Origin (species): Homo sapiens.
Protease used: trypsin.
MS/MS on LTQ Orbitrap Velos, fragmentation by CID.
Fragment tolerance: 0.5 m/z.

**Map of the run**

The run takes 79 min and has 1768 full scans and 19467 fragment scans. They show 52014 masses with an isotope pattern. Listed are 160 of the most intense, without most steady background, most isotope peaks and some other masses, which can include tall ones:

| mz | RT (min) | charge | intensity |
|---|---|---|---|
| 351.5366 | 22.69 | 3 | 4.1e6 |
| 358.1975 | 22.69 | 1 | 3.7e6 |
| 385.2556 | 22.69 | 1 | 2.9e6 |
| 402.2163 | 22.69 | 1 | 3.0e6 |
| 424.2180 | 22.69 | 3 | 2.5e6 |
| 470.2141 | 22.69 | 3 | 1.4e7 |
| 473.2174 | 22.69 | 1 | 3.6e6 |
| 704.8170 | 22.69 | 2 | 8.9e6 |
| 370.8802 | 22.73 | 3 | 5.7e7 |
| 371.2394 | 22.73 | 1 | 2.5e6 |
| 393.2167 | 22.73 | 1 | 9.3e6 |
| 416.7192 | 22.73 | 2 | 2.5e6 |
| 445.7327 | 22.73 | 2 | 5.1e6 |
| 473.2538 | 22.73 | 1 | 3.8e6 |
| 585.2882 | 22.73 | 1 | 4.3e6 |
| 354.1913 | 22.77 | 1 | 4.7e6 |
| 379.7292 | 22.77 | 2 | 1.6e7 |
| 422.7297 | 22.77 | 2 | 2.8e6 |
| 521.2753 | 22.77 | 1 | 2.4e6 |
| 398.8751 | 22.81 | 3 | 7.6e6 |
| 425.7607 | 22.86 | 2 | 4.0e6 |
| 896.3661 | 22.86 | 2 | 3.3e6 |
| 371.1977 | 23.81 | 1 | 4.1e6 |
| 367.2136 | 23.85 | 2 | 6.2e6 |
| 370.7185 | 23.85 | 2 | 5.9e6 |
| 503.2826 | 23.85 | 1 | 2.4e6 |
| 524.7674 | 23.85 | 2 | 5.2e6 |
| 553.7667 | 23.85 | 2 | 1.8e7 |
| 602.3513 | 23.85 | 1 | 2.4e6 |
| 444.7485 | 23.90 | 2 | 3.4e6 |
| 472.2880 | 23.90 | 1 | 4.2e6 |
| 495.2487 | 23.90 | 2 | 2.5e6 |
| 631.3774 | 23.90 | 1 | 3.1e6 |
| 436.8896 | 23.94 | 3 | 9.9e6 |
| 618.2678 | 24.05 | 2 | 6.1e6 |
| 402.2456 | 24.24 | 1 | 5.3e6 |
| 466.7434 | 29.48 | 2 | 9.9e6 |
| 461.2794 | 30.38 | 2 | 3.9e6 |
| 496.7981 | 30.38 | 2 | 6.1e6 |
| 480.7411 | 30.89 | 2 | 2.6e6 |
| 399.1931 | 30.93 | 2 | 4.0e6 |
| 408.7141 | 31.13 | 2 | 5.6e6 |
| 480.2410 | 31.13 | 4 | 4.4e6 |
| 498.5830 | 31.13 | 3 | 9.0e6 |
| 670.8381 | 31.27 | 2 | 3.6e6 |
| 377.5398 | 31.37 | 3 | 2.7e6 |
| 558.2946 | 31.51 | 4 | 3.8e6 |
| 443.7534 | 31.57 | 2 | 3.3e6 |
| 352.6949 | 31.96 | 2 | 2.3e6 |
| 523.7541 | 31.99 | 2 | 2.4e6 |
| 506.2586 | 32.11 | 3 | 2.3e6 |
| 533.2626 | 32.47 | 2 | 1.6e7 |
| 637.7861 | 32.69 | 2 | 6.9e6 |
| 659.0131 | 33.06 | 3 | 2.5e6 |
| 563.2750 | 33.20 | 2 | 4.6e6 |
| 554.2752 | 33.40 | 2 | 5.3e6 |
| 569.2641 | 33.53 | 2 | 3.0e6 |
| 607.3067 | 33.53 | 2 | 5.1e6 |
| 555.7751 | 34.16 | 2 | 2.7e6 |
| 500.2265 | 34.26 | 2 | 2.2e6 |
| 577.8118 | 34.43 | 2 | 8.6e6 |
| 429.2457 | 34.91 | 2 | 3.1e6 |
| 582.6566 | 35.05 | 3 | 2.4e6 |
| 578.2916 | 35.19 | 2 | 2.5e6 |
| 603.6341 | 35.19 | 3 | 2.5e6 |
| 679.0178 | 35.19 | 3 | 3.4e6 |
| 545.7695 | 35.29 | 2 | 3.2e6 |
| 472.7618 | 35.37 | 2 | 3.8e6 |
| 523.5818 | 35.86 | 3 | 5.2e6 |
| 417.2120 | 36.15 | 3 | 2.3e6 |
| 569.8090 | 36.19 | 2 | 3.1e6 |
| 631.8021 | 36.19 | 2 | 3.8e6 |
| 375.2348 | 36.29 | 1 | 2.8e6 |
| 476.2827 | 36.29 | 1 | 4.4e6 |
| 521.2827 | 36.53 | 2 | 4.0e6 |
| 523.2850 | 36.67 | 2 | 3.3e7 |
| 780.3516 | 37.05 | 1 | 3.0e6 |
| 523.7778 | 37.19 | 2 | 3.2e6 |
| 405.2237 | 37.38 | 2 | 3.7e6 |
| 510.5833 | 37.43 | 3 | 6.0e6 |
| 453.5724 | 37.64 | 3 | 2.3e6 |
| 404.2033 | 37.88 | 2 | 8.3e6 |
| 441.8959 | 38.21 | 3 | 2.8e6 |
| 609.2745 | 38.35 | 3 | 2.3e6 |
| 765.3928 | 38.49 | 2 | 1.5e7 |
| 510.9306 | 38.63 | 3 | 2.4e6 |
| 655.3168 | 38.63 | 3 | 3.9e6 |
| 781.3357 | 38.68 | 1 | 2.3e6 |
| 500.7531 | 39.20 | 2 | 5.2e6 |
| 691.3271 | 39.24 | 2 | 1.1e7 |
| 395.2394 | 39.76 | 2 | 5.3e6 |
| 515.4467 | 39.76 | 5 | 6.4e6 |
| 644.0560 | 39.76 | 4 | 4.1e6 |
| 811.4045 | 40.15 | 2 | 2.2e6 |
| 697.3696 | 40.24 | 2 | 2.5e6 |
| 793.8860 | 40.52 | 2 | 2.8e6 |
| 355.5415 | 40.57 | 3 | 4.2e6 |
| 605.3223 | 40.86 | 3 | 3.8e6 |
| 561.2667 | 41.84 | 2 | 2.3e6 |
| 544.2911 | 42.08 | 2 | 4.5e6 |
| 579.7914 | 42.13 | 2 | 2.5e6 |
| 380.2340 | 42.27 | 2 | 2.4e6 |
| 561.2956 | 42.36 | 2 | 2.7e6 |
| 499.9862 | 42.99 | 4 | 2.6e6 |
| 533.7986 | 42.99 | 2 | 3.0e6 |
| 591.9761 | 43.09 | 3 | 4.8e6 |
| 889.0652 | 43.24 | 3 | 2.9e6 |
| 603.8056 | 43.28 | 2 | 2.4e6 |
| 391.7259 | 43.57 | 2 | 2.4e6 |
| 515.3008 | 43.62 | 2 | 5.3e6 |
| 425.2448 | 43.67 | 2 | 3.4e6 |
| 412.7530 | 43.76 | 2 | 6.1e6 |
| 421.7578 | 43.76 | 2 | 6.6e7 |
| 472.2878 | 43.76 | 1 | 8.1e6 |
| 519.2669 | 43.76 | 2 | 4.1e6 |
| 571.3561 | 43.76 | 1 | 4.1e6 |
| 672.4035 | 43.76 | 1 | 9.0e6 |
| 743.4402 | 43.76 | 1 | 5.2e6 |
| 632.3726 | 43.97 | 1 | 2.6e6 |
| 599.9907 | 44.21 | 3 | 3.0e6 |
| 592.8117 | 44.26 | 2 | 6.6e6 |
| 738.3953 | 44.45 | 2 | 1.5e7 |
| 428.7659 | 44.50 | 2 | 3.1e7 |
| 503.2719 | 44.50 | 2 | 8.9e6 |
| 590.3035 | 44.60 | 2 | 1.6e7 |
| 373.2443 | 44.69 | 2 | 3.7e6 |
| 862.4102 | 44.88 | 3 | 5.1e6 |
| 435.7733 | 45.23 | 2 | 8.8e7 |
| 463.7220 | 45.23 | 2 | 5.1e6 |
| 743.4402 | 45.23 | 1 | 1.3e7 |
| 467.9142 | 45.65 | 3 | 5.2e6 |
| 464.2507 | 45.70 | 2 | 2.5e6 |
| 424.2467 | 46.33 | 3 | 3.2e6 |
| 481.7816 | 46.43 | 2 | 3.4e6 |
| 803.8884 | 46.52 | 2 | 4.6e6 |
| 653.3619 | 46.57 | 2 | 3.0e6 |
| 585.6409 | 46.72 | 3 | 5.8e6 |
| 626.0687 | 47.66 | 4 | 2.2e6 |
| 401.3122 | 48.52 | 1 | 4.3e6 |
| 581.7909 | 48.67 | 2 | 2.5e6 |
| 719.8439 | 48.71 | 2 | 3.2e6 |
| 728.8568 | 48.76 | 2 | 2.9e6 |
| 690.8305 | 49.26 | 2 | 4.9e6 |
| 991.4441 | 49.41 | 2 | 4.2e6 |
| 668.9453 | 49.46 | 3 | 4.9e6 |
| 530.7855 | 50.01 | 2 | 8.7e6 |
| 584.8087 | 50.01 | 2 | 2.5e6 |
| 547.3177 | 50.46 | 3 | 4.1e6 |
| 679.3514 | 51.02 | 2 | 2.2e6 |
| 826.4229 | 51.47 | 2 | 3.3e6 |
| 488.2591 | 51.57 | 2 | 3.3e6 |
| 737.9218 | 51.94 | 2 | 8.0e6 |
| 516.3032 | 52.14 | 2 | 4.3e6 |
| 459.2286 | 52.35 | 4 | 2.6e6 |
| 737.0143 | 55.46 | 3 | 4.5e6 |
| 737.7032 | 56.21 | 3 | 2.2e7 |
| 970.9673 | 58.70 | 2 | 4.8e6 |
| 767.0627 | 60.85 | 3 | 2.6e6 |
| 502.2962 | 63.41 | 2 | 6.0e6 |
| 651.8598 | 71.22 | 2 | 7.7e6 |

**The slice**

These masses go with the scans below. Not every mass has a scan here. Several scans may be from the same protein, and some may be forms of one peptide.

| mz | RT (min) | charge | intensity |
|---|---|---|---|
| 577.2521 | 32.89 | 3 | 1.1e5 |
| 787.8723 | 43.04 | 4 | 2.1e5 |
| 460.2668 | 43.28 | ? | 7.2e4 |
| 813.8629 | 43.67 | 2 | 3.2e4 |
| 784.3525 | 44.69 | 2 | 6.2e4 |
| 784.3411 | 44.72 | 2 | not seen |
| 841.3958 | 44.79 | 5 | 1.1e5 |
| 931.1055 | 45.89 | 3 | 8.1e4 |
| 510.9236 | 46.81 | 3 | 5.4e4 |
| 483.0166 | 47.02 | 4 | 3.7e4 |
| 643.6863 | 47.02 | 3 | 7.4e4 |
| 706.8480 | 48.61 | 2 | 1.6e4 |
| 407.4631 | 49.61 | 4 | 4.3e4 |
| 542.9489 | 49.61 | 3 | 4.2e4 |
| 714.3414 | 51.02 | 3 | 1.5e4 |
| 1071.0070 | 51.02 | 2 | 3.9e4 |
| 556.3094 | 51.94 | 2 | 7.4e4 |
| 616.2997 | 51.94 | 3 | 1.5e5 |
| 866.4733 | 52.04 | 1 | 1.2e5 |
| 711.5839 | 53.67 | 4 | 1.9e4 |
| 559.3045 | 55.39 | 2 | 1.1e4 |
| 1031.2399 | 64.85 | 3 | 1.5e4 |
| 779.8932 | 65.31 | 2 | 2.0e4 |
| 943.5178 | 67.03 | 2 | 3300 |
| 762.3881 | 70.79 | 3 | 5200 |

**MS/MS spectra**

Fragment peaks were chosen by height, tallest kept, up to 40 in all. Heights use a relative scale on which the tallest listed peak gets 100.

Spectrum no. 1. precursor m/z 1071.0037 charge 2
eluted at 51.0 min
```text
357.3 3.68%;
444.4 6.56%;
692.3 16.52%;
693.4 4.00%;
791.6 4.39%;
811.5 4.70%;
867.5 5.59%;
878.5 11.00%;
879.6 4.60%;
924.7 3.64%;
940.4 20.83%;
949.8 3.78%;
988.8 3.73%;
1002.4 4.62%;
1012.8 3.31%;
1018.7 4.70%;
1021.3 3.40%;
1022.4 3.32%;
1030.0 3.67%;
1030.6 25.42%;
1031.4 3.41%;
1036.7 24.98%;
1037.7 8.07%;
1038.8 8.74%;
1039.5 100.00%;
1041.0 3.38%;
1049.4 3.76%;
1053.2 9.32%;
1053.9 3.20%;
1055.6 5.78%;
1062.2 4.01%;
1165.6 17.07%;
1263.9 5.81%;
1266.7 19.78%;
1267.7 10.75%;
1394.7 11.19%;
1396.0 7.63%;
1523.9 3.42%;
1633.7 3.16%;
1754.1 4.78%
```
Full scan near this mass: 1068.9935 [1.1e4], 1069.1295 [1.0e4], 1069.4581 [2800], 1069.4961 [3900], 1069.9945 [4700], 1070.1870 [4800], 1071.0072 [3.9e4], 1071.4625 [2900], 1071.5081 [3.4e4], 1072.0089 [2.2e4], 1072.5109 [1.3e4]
Peak assignments: 357.3 y3+; 444.4 y4+; 692.3 y6+; 791.6 y7+; 878.5 y8+; 1036.7 y10+; 1165.6 y11+; 1266.7 y12+; 1394.7 y13+; 1018.7 y10-H2O+; 1633.7 y15-H2O+; 1062.2 parent-H2O++; 693.4 y6+ M+1; 879.6 y8+ M+1; 1037.7 y10+ M+1; 1267.7 y12+ M+1
Matches:
1. M[Oxidation]PSGTEQQTEGTSVTFSPLK (confidence 0.90)

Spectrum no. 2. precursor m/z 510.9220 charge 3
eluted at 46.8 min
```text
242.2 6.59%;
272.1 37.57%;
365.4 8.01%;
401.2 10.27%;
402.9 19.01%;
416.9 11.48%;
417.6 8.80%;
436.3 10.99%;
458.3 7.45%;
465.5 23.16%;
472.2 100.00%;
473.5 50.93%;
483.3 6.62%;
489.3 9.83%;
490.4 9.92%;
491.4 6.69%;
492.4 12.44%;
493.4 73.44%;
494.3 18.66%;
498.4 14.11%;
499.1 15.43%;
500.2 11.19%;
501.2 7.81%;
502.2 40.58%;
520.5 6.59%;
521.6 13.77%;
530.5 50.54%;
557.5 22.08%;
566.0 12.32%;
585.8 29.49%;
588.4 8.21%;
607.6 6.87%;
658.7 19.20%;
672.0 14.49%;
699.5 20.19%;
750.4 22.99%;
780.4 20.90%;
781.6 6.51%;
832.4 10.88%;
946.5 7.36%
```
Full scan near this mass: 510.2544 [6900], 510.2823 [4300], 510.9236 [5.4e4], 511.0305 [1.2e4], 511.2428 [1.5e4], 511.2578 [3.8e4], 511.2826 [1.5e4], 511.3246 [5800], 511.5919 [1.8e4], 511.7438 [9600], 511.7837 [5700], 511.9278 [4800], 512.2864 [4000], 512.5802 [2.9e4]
Peak assignments: 272.1 y2+; 401.2 y3+; 472.2 y4+; 699.5 y6+; 658.7 y11++; 588.4 b5+; 832.4 b7+; 416.9 b7++; 946.5 b8+; 566.0 b10++
Matches:
1. SQKEDPFNIAEPR (confidence 0.99)

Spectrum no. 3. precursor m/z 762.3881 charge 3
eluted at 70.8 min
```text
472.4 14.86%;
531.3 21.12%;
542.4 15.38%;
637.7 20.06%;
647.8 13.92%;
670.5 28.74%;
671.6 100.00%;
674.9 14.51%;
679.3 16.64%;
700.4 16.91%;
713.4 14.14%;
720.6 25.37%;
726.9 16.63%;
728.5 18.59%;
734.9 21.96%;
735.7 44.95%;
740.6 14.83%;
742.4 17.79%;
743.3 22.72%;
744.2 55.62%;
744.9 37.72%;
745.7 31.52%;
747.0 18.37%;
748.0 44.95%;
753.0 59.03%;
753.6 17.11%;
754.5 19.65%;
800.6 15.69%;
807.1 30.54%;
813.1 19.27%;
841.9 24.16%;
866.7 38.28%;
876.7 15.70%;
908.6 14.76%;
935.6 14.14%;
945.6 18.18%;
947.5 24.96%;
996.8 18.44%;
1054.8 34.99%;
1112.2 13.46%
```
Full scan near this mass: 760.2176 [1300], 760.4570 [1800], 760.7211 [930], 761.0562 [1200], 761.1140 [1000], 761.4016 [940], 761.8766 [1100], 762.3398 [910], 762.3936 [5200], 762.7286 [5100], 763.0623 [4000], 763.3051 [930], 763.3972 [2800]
Peak assignments: no ion series assigned
Matches: unassigned

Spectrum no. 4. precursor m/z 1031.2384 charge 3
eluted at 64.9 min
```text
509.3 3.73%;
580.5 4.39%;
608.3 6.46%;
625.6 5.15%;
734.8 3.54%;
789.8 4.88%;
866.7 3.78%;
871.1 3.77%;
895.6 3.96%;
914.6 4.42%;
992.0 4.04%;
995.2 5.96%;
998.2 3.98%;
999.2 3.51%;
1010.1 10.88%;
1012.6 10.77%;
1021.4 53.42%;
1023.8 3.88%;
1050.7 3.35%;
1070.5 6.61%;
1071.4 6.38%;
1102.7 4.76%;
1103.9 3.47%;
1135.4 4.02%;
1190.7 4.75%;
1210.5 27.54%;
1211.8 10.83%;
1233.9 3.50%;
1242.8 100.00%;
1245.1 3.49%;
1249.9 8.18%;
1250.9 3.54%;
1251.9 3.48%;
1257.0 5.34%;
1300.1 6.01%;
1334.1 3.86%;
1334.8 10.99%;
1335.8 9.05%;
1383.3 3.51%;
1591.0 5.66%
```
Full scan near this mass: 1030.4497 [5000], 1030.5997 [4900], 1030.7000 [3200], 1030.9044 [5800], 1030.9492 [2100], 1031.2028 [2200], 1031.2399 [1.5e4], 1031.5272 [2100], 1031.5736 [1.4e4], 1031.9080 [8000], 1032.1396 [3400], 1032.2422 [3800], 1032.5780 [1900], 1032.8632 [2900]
Peak assignments: 1591.0 y15+; 1021.4 y19++; 1242.8 y23++; 866.7 y24+++; 1334.8 y25++; 608.3 b6+; 1050.7 b10+; 1012.6 y19-H2O++; 1102.7 b21-H2O++
Matches:
1. VPVQALPM[Oxidation]VVPPQEPDKPPAN[Deamidated]VATTLPIR (confidence 0.35)
2. VPVQALPM[Oxidation]VVPPQEPDKPPANVATTLPIR at M+1 (confidence 0.10)

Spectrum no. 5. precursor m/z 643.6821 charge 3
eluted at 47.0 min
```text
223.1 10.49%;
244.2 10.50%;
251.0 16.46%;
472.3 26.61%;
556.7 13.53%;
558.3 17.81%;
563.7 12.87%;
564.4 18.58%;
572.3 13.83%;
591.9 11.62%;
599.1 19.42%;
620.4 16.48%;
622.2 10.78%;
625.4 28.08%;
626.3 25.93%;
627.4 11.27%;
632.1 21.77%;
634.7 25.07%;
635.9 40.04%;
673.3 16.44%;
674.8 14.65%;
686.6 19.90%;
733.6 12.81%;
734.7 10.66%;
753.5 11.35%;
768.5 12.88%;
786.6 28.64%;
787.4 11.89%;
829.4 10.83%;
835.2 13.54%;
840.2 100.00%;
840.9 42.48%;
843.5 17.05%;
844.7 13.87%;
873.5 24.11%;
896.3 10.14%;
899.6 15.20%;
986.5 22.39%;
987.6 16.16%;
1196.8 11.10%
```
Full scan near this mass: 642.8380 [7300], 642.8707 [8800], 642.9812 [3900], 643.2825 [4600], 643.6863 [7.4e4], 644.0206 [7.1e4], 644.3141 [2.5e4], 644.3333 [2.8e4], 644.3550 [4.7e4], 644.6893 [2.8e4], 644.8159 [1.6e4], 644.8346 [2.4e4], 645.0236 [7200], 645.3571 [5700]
Peak assignments: 244.2 y2+; 558.3 y5+; 673.3 y6+; 786.6 y7+; 899.6 y8+; 986.5 y9+; 599.1 y11++; 840.2 y15++; 733.6 b6+; 472.3 b8++; 572.3 b10++; 686.6 b12++; 843.5 b15++; 768.5 y7-H2O+; 787.4 y7+ M+1; 987.6 y9+ M+1
Matches:
1. HLPKQEPISIIDQGEPK (confidence 0.99)

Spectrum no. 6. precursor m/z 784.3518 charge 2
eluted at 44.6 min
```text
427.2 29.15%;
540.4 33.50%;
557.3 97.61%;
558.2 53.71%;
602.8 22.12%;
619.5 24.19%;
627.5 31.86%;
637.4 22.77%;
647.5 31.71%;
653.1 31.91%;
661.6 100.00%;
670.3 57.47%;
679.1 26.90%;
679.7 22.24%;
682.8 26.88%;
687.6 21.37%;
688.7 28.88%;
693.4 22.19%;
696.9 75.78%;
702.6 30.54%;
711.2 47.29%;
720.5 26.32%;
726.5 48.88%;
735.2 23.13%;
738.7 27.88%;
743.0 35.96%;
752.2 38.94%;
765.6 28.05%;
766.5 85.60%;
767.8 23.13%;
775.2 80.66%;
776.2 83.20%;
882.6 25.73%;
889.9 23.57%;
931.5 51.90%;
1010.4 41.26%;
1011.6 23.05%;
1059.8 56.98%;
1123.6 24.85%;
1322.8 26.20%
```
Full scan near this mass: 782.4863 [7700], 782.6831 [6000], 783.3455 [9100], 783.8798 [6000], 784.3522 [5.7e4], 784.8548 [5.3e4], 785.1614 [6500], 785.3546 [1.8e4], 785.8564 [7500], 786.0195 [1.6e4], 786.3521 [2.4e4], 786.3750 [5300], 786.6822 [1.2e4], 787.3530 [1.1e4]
Peak assignments: 637.4 y5+; 1010.4 y8+; 1123.6 y9+; 670.3 y11++; 931.5 b8+; 427.2 b4-H2O+; 540.4 b5-H2O+; 661.6 b11++ or y11-H2O++; 775.2 parent-H2O++; 776.2 parent-NH3++
Matches:
1. LDSELKNMQDM[Oxidation]VE (confidence 0.99)

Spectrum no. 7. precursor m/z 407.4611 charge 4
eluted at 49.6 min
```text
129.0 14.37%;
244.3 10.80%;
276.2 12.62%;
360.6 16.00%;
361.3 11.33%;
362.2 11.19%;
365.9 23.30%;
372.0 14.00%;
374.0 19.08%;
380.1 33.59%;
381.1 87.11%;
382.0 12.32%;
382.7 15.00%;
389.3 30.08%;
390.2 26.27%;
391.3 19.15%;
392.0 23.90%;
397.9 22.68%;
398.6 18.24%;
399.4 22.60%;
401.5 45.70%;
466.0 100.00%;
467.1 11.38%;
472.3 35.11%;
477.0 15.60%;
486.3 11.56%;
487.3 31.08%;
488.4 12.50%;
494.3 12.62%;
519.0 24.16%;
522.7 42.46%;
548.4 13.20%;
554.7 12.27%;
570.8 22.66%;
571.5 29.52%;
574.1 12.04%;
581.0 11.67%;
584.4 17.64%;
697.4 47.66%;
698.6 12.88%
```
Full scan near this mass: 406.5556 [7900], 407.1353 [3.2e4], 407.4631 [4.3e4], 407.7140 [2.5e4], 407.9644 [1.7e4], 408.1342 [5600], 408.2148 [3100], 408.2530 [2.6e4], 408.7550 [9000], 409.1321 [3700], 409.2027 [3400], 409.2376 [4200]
Peak assignments: 244.3 y2+; 466.0 y8++; 570.8 y10++; 374.0 b3+; 487.3 b4+; 584.4 b5+; 697.4 b6+; 129.0 y1-H2O+; 381.1 y3+ or y10+++; 494.3 y13+++ or b13+++; 522.7 y9++ or b9++; 488.4 b4+ M+1; 698.6 b6+ M+1
Matches:
1. M[Oxidation]PELPLLPHDSHPK (confidence 0.99)

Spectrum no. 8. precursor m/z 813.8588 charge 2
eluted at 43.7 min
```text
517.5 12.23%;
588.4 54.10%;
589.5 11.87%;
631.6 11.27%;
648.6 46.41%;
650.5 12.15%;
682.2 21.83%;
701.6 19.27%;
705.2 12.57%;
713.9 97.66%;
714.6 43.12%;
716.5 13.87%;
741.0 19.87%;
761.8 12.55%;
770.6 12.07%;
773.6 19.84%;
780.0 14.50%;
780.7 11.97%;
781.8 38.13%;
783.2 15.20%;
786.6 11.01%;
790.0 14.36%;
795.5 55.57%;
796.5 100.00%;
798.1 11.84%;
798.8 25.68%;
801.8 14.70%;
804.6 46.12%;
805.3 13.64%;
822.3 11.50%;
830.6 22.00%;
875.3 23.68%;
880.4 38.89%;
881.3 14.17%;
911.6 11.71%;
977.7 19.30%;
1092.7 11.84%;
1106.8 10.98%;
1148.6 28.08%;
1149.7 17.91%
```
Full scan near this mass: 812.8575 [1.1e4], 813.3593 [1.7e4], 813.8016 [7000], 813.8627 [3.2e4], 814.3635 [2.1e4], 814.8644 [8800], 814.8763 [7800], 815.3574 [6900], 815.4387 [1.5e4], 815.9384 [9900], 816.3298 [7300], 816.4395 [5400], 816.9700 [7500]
Peak assignments: 517.5 y4+; 588.4 y5+; 701.6 y6+; 830.6 y7+; 977.7 y8+; 1148.6 y10+; 648.6 y11++; 713.9 y12++; 650.5 b6+; 804.6 parent-H2O++; 589.5 y5+ M+1; 1149.7 y10+ M+1
Matches:
1. AEMM[Oxidation]GNM[Oxidation]ELAEQLK (confidence 0.80)
2. AEM[Oxidation]MGNM[Oxidation]ELAEQLK (confidence 0.20)
Positional isomers that this scan does not fully resolve.

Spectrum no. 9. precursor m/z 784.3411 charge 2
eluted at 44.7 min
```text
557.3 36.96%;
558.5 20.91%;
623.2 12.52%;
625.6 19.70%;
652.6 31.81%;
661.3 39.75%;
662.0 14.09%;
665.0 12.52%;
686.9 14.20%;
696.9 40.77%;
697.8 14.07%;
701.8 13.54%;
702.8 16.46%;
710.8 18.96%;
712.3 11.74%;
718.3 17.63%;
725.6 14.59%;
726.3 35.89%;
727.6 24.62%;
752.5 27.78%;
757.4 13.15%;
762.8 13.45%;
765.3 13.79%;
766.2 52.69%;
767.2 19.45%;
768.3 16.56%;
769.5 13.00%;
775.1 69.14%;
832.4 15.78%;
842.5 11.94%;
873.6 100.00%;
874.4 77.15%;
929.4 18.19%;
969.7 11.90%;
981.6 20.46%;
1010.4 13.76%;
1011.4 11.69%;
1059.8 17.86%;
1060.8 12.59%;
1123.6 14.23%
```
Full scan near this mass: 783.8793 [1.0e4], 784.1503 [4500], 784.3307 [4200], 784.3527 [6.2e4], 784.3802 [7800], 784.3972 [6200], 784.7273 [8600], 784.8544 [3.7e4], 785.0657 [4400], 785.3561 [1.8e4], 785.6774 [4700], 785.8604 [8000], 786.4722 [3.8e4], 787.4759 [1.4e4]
Peak assignments: 1123.6 y9+; 1059.8 b9+; 775.1 parent-H2O++; 1060.8 b9+ M+1
Matches:
1. LDSELKNMQDM[Oxidation]VE (confidence 0.60)
2. LDSELKNM[Oxidation]QDMVE (confidence 0.30)
Positional isomers that this scan does not fully resolve.

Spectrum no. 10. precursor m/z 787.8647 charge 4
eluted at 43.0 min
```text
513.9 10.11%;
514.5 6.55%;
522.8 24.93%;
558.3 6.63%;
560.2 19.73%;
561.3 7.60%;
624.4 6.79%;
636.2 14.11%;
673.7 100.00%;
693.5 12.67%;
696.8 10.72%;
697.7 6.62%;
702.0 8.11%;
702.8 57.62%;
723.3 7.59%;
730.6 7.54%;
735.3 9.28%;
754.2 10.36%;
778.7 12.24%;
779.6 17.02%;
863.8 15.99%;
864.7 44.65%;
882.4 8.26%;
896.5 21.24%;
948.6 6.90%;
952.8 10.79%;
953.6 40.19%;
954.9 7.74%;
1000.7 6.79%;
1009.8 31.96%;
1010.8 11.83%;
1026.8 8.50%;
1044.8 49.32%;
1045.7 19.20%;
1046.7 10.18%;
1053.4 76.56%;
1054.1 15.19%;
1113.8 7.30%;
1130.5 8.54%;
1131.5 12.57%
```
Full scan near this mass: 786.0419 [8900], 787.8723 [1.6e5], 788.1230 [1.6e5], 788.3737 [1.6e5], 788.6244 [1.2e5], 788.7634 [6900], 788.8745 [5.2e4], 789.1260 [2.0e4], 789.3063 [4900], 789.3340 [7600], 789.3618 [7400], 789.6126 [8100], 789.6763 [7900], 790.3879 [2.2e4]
Peak assignments: 560.2 y5+; 522.8 y10++; 1131.5 y11+; 952.8 b17++; 1009.8 b18++; 673.7 b18+++; 1053.4 b19++; 1130.5 b21++; 1000.7 b18-H2O++; 702.8 b13++ or b19+++; 863.8 b24+++ or y16-H2O++; 1044.8 y10+ or b19-NH3++; 561.3 y5+ M+1
Matches:
1. VDLHTSGEHSELVQEENLSPGTQTPSNDK (confidence 0.90)

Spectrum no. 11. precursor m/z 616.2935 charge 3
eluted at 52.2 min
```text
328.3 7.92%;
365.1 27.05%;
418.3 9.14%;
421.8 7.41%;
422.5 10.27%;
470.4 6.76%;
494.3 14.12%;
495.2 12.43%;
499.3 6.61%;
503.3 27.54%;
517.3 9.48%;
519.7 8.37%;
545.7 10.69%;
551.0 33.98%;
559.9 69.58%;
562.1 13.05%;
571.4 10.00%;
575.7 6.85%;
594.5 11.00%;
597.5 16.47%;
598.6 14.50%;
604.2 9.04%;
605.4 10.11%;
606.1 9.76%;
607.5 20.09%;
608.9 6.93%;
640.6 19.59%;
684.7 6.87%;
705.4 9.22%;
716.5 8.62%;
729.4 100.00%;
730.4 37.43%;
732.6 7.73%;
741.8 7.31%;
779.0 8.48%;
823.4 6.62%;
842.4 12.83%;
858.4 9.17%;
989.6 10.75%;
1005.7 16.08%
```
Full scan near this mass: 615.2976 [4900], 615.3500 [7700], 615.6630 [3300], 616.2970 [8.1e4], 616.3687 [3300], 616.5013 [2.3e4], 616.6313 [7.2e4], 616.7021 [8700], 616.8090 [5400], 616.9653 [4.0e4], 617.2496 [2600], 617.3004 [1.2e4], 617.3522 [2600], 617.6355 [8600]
Peak assignments: 418.3 y3+; 517.3 y4+; 729.4 y6+; 842.4 y7+; 421.8 y7++; 989.6 y8+; 571.4 b5+; 858.4 b7+; 503.3 b8++; 559.9 b9++; 499.3 y4-H2O+; 494.3 b8-H2O++; 551.0 b9-H2O++; 730.4 y6+ M+1
Matches:
1. LRGEDTWM[Oxidation]LPDVNER (confidence 0.90)

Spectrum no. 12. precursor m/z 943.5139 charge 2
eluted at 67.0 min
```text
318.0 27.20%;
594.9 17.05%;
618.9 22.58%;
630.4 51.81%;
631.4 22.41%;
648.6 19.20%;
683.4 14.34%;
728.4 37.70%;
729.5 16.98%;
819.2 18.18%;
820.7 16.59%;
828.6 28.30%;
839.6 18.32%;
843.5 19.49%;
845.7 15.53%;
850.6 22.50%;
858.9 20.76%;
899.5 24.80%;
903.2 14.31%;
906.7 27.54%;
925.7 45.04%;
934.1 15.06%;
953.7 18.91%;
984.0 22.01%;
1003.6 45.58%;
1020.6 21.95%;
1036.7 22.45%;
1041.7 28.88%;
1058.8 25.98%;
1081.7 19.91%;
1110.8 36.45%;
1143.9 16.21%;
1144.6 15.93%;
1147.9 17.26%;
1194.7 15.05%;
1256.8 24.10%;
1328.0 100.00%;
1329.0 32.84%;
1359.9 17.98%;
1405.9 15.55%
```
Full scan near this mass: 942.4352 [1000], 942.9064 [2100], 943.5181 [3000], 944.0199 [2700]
Peak assignments: 630.4 y6+; 828.6 y8+; 1328.0 y13+; 728.4 y14++; 1058.8 b10+; 1256.8 b12+; 1041.7 b10-NH3+; 631.4 y6+ M+1; 1329.0 y13+ M+1
Matches:
1. GFIIQPDSSIVVKPISGE (confidence 0.70)

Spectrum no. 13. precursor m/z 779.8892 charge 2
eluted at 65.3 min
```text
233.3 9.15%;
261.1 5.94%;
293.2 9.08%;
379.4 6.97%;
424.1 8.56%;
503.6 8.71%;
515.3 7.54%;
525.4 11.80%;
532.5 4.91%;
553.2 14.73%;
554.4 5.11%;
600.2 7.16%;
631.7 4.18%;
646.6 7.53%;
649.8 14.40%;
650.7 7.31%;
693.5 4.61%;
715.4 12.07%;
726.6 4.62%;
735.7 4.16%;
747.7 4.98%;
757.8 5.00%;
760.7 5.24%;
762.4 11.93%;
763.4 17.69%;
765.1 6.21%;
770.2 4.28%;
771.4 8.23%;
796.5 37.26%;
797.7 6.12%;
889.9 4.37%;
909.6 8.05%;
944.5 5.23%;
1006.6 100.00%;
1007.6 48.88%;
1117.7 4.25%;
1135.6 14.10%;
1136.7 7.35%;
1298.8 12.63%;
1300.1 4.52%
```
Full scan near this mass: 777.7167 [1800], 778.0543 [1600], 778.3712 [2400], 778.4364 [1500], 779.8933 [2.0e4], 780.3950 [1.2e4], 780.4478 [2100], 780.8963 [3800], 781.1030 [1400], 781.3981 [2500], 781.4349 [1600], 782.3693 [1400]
Peak assignments: 600.2 y5+; 796.5 y7+; 909.6 y8+; 1006.6 y9+; 1135.6 y10+; 1298.8 y11+; 649.8 y11++; 261.1 b2+; 424.1 b3+; 553.2 b4+; 763.4 b6+; 1117.7 y10-H2O+; 233.3 a2+; 525.4 a4+; 554.4 b4+ M+1; 797.7 y7+ M+1; 1007.6 y9+ M+1; 1136.7 y10+ M+1
Matches:
1. FLYEPLPVESHLD (confidence 0.99)

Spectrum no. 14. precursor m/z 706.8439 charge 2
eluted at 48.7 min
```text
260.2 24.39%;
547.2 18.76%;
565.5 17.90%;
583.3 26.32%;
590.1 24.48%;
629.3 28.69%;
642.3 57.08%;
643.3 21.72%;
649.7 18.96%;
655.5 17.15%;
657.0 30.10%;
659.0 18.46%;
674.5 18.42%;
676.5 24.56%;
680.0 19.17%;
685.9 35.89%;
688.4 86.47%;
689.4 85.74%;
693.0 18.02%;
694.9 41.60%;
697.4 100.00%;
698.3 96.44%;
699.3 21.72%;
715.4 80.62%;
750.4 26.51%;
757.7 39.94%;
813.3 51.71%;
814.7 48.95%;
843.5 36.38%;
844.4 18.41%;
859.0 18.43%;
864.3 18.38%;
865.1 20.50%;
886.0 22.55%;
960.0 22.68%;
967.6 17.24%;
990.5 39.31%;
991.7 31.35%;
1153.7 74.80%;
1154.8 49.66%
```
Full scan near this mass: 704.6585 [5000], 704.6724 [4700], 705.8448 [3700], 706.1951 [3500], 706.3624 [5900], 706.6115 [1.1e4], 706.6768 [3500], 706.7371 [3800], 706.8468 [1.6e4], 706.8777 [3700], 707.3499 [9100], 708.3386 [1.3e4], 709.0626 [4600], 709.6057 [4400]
Peak assignments: 715.4 y6+; 843.5 y7+; 990.5 y8+; 1153.7 y9+; 260.2 b2+; 844.4 y7+ M+1; 991.7 y8+ M+1; 1154.8 y9+ M+1
Matches:
1. MQYFQPTIQEK (confidence 0.85)

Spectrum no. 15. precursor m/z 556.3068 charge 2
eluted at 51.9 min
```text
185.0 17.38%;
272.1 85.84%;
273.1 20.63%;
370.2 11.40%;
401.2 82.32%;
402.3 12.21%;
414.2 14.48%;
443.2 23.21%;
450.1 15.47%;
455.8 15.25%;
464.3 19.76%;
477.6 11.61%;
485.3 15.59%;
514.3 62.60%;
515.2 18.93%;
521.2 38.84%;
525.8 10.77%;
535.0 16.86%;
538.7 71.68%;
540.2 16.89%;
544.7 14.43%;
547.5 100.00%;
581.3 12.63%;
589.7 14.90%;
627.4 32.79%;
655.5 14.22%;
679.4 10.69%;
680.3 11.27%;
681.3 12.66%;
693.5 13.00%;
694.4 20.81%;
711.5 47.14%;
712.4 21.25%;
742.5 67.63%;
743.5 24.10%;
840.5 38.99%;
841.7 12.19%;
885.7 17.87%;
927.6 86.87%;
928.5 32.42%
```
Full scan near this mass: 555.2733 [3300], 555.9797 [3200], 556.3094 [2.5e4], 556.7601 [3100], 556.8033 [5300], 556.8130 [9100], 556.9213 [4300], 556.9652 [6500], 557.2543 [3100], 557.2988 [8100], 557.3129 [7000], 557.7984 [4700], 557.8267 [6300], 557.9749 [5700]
Peak assignments: 272.1 y2+; 401.2 y3+; 514.3 y4+; 627.4 y5+; 742.5 y6+; 927.6 y8+; 464.3 y8++; 521.2 y9++; 185.0 b2+; 370.2 b4+; 485.3 b5+; 711.5 b7+; 840.5 b8+; 581.3 b6-NH3+; 693.5 b7-H2O+; 694.4 b7-NH3+; 547.5 parent-H2O++; 402.3 y3+ M+1; 515.2 y4+ M+1; 712.4 b7+ M+1; 743.5 y6+ M+1; 928.5 y8+ M+1
Matches:
1. ALGQDLLEPR (confidence 0.99)

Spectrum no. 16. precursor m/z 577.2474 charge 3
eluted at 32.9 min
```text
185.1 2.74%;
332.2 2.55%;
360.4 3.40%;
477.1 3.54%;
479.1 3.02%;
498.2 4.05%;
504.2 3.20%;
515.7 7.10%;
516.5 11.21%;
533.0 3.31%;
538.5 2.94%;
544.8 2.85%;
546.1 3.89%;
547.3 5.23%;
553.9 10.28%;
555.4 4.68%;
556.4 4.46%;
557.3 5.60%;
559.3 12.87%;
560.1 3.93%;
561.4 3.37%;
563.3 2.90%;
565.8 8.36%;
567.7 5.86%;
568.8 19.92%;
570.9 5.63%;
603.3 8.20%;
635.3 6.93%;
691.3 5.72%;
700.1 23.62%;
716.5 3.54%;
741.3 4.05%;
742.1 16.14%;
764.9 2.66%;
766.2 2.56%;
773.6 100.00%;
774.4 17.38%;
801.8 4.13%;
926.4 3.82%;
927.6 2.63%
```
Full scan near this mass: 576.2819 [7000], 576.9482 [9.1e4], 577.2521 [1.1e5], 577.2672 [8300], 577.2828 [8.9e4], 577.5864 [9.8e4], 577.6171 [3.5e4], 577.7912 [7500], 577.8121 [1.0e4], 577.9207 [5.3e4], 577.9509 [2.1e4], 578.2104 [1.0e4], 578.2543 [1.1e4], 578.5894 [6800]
Peak assignments: 700.1 y11++; 773.6 y12++; 553.9 y13+++; 185.1 b2+; 332.2 b3+
Matches:
1. AIM[Oxidation]ESDEEWSM[Oxidation]NKK (confidence 0.60)

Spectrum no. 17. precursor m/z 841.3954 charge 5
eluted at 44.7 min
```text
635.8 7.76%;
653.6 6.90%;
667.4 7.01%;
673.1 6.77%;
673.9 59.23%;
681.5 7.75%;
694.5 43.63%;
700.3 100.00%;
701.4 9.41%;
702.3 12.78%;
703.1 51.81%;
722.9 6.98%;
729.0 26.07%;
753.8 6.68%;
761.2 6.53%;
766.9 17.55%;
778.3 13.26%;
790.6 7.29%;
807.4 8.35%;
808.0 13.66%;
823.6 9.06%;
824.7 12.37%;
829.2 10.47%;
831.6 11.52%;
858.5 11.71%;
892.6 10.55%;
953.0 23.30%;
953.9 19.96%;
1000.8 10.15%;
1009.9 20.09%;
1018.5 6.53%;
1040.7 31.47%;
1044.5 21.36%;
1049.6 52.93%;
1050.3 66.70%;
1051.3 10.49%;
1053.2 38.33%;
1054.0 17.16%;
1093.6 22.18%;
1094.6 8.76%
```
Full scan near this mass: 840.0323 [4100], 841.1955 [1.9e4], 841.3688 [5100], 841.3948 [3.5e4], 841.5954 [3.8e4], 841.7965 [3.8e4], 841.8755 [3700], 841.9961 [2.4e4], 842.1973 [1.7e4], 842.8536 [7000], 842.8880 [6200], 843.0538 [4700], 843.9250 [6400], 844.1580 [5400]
Peak assignments: 807.4 y14++; 1049.6 y19++; 700.3 y19+++; 703.1 b13++; 831.6 b15++; 953.0 b17++; 1053.2 b19++; 766.9 b14++ or y21+++
Matches:
1. VDLHTSGEHSELVQEENLSPGTQTPSNDKASM[Oxidation]LQEYSK at M+1 (confidence 0.45)
2. VDLHTSGEHSELVQEENLSP[Oxidation]GTQTPSNDKASMLQEYSK at M+1 (confidence 0.20)
3. VDLHTSGEHSELVQEENLSPGTQTPSN[Deamidated]DKASM[Oxidation]LQEYSK (confidence 0.10)

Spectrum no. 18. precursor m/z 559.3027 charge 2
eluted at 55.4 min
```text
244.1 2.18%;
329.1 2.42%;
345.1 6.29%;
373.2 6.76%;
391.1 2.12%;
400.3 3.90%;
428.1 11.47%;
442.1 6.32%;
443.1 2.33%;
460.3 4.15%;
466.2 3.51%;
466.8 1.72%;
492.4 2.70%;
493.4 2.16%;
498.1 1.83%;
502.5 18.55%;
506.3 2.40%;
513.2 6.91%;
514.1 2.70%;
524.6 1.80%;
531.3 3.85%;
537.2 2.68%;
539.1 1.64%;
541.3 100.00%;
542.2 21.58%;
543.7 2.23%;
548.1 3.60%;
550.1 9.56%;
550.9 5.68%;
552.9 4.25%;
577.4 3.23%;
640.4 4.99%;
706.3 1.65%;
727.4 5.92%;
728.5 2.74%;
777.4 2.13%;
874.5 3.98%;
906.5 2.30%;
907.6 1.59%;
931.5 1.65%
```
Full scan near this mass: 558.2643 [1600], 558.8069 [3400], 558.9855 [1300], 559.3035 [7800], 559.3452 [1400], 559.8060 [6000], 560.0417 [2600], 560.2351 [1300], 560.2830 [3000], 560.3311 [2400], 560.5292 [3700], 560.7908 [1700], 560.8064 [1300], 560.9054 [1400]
Peak assignments: 345.1 y3+; 541.3 y5+; 640.4 y6+; 727.4 y7+; 874.5 y8+; 244.1 b2+; 391.1 b3+; 373.2 b3-H2O+; 460.3 b4-H2O+; 550.1 parent-H2O++; 542.2 y5+ M+1; 728.5 y7+ M+1
Matches:
1. ENFSVPVGLR (confidence 0.85)

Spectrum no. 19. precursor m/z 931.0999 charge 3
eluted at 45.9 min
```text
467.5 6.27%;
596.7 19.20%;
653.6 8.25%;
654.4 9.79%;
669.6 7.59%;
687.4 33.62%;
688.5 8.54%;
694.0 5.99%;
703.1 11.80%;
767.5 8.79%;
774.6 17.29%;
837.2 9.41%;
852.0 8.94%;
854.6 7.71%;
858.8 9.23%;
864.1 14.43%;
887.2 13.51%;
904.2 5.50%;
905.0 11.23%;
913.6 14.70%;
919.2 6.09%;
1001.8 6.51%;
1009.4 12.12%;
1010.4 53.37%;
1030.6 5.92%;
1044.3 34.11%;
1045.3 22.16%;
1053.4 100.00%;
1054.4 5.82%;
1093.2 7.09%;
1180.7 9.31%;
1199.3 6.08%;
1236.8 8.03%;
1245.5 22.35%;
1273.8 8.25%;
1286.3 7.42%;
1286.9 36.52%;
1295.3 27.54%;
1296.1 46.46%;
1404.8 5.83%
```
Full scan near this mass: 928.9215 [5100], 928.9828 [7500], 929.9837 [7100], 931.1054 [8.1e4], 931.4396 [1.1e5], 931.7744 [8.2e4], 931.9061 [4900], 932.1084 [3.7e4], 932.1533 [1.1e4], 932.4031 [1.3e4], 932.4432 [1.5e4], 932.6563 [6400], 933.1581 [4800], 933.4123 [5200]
Against scan 10, this peptide measures about 357.15 Da lighter. The peaks in common include scan 10's b18++ and b19++. Moved by the same mass: scan 10's y11+ to 774.6 (y8+ here).
Peak assignments: 687.4 y7+; 774.6 y8+; 1001.8 y10+; 596.7 b11++; 1404.8 b13+; 703.1 b13++; 1009.4 b18++; 1053.4 b19++; 1180.7 b22++; 1295.3 b24++; 864.1 b24+++; 669.6 y7-H2O+; 694.0 b13-H2O++; 1044.3 b19-H2O++; 1286.3 b24-H2O++; 653.6 b12++ or b6+; 887.2 b16-H2O++ or y9+; 688.5 y7+ M+1
Matches:
1. VDLHTSGEHSELVQEENLSPGTQTPS (confidence 0.90)

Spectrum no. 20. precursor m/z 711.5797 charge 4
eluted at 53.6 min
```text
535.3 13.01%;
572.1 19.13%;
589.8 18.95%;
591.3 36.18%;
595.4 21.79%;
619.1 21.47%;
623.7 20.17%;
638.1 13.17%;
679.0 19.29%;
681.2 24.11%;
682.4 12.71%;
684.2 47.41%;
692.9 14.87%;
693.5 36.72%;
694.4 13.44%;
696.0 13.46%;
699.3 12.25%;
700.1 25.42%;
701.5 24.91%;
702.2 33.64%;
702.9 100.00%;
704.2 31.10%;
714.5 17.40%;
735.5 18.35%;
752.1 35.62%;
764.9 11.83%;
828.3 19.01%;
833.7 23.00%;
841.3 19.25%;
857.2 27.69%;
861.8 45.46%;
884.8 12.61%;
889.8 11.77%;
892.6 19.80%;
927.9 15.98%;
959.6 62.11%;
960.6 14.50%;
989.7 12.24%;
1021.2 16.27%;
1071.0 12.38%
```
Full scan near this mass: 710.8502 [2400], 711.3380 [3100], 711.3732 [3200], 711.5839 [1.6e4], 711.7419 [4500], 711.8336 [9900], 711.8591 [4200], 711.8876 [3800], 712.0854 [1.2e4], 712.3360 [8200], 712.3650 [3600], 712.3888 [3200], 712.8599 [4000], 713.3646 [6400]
Peak assignments: 591.3 y5+; 704.2 y6+; 989.7 y9+; 735.5 b13++; 857.2 b16++; 892.6 b17++; 927.9 b18++; 1021.2 b20++; 861.8 b25+++; 752.1 b22+++ or y15++
Matches:
1. HM[Oxidation]LTHTDSQSDAETAAAAGEVLDLTSR (confidence 0.90)

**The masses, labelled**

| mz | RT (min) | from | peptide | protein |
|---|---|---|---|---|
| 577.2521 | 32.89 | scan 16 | AIM[Oxidation]ESDEEWSM[Oxidation]NKK (uncertain) | CWF19L2, if the peptide is right |
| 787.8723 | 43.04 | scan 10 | VDLHTSGEHSELVQEENLSPGTQTPSNDK | ZNF281 |
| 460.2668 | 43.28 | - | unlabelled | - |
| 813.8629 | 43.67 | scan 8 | AEMM[Oxidation]GNM[Oxidation]ELAEQLK (site uncertain) | CWF19L2 |
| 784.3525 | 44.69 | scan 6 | LDSELKNMQDM[Oxidation]VE | KRT1 (or a close relative), a contaminant |
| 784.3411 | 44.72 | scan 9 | LDSELKNMQDM[Oxidation]VE (site uncertain) | KRT1 (or a close relative), a contaminant |
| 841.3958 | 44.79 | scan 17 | VDLHTSGEHSELVQEENLSPGTQTPSNDKASM[Oxidation]LQEYSK at M+1 (only a guess) | ZNF281, if the peptide is right |
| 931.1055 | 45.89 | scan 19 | VDLHTSGEHSELVQEENLSPGTQTPS | ZNF281 |
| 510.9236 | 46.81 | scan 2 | SQKEDPFNIAEPR | ZNF281 |
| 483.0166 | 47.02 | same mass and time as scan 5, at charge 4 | HLPKQEPISIIDQGEPK | BCORL1 |
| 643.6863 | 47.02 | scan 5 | HLPKQEPISIIDQGEPK | BCORL1 |
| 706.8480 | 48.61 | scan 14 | MQYFQPTIQEK | XRN1 |
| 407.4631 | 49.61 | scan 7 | M[Oxidation]PELPLLPHDSHPK | BCORL1 |
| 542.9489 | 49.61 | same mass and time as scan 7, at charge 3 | M[Oxidation]PELPLLPHDSHPK | BCORL1 |
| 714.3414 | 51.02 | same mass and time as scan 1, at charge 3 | M[Oxidation]PSGTEQQTEGTSVTFSPLK | BCORL1 |
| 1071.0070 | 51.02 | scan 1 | M[Oxidation]PSGTEQQTEGTSVTFSPLK | BCORL1 |
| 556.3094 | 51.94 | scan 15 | ALGQDLLEPR | RREB1 |
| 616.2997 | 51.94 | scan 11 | LRGEDTWM[Oxidation]LPDVNER | CWF19L2 |
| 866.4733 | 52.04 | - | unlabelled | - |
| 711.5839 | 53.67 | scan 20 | HM[Oxidation]LTHTDSQSDAETAAAAGEVLDLTSR | RREB1 |
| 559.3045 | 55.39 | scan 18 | ENFSVPVGLR | XRN1 |
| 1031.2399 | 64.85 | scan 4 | VPVQALPM[Oxidation]VVPPQEPDKPPAN[Deamidated]VATTLPIR (only a guess) | ANKRD17, if the peptide is right |
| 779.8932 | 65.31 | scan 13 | FLYEPLPVESHLD | SNRNP200 |
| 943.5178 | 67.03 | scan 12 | GFIIQPDSSIVVKPISGE (uncertain) | RREB1, if the peptide is right |
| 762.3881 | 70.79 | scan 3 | unlabelled | - |

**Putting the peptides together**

- Scans 1, 5 and 7: 3 peptides of BCL-6 corepressor-like protein 1 (BCORL1, Q5H9F3). These scans cover residues 583-602, 744-760 and 1006-1019 of its 1785 residues.
- Scans 2, 10 and 19: 3 peptides of Zinc finger protein 281 (ZNF281, Q9Y2X9). These scans cover residues 620-661 of its 895 residues. Scan 17 may belong here too.
- Scans 8 and 11: 2 peptides of CWF19-like protein 2 (CWF19L2, Q2TBE0). These scans cover residues 52-66 and 503-516 of its 894 residues. Scan 16 may belong here too.
- Scans 14 and 18: 2 peptides of 5'-3' exoribonuclease 1 (XRN1, Q8IZH2). These scans cover residues 1114-1123 and 1246-1256 of its 1706 residues.
- Scans 15 and 20: 2 peptides of Ras-responsive element-binding protein 1 (RREB1, Q92766). These scans cover residues 1264-1290 and 1656-1665 of its 1687 residues. Scan 12 may belong here too.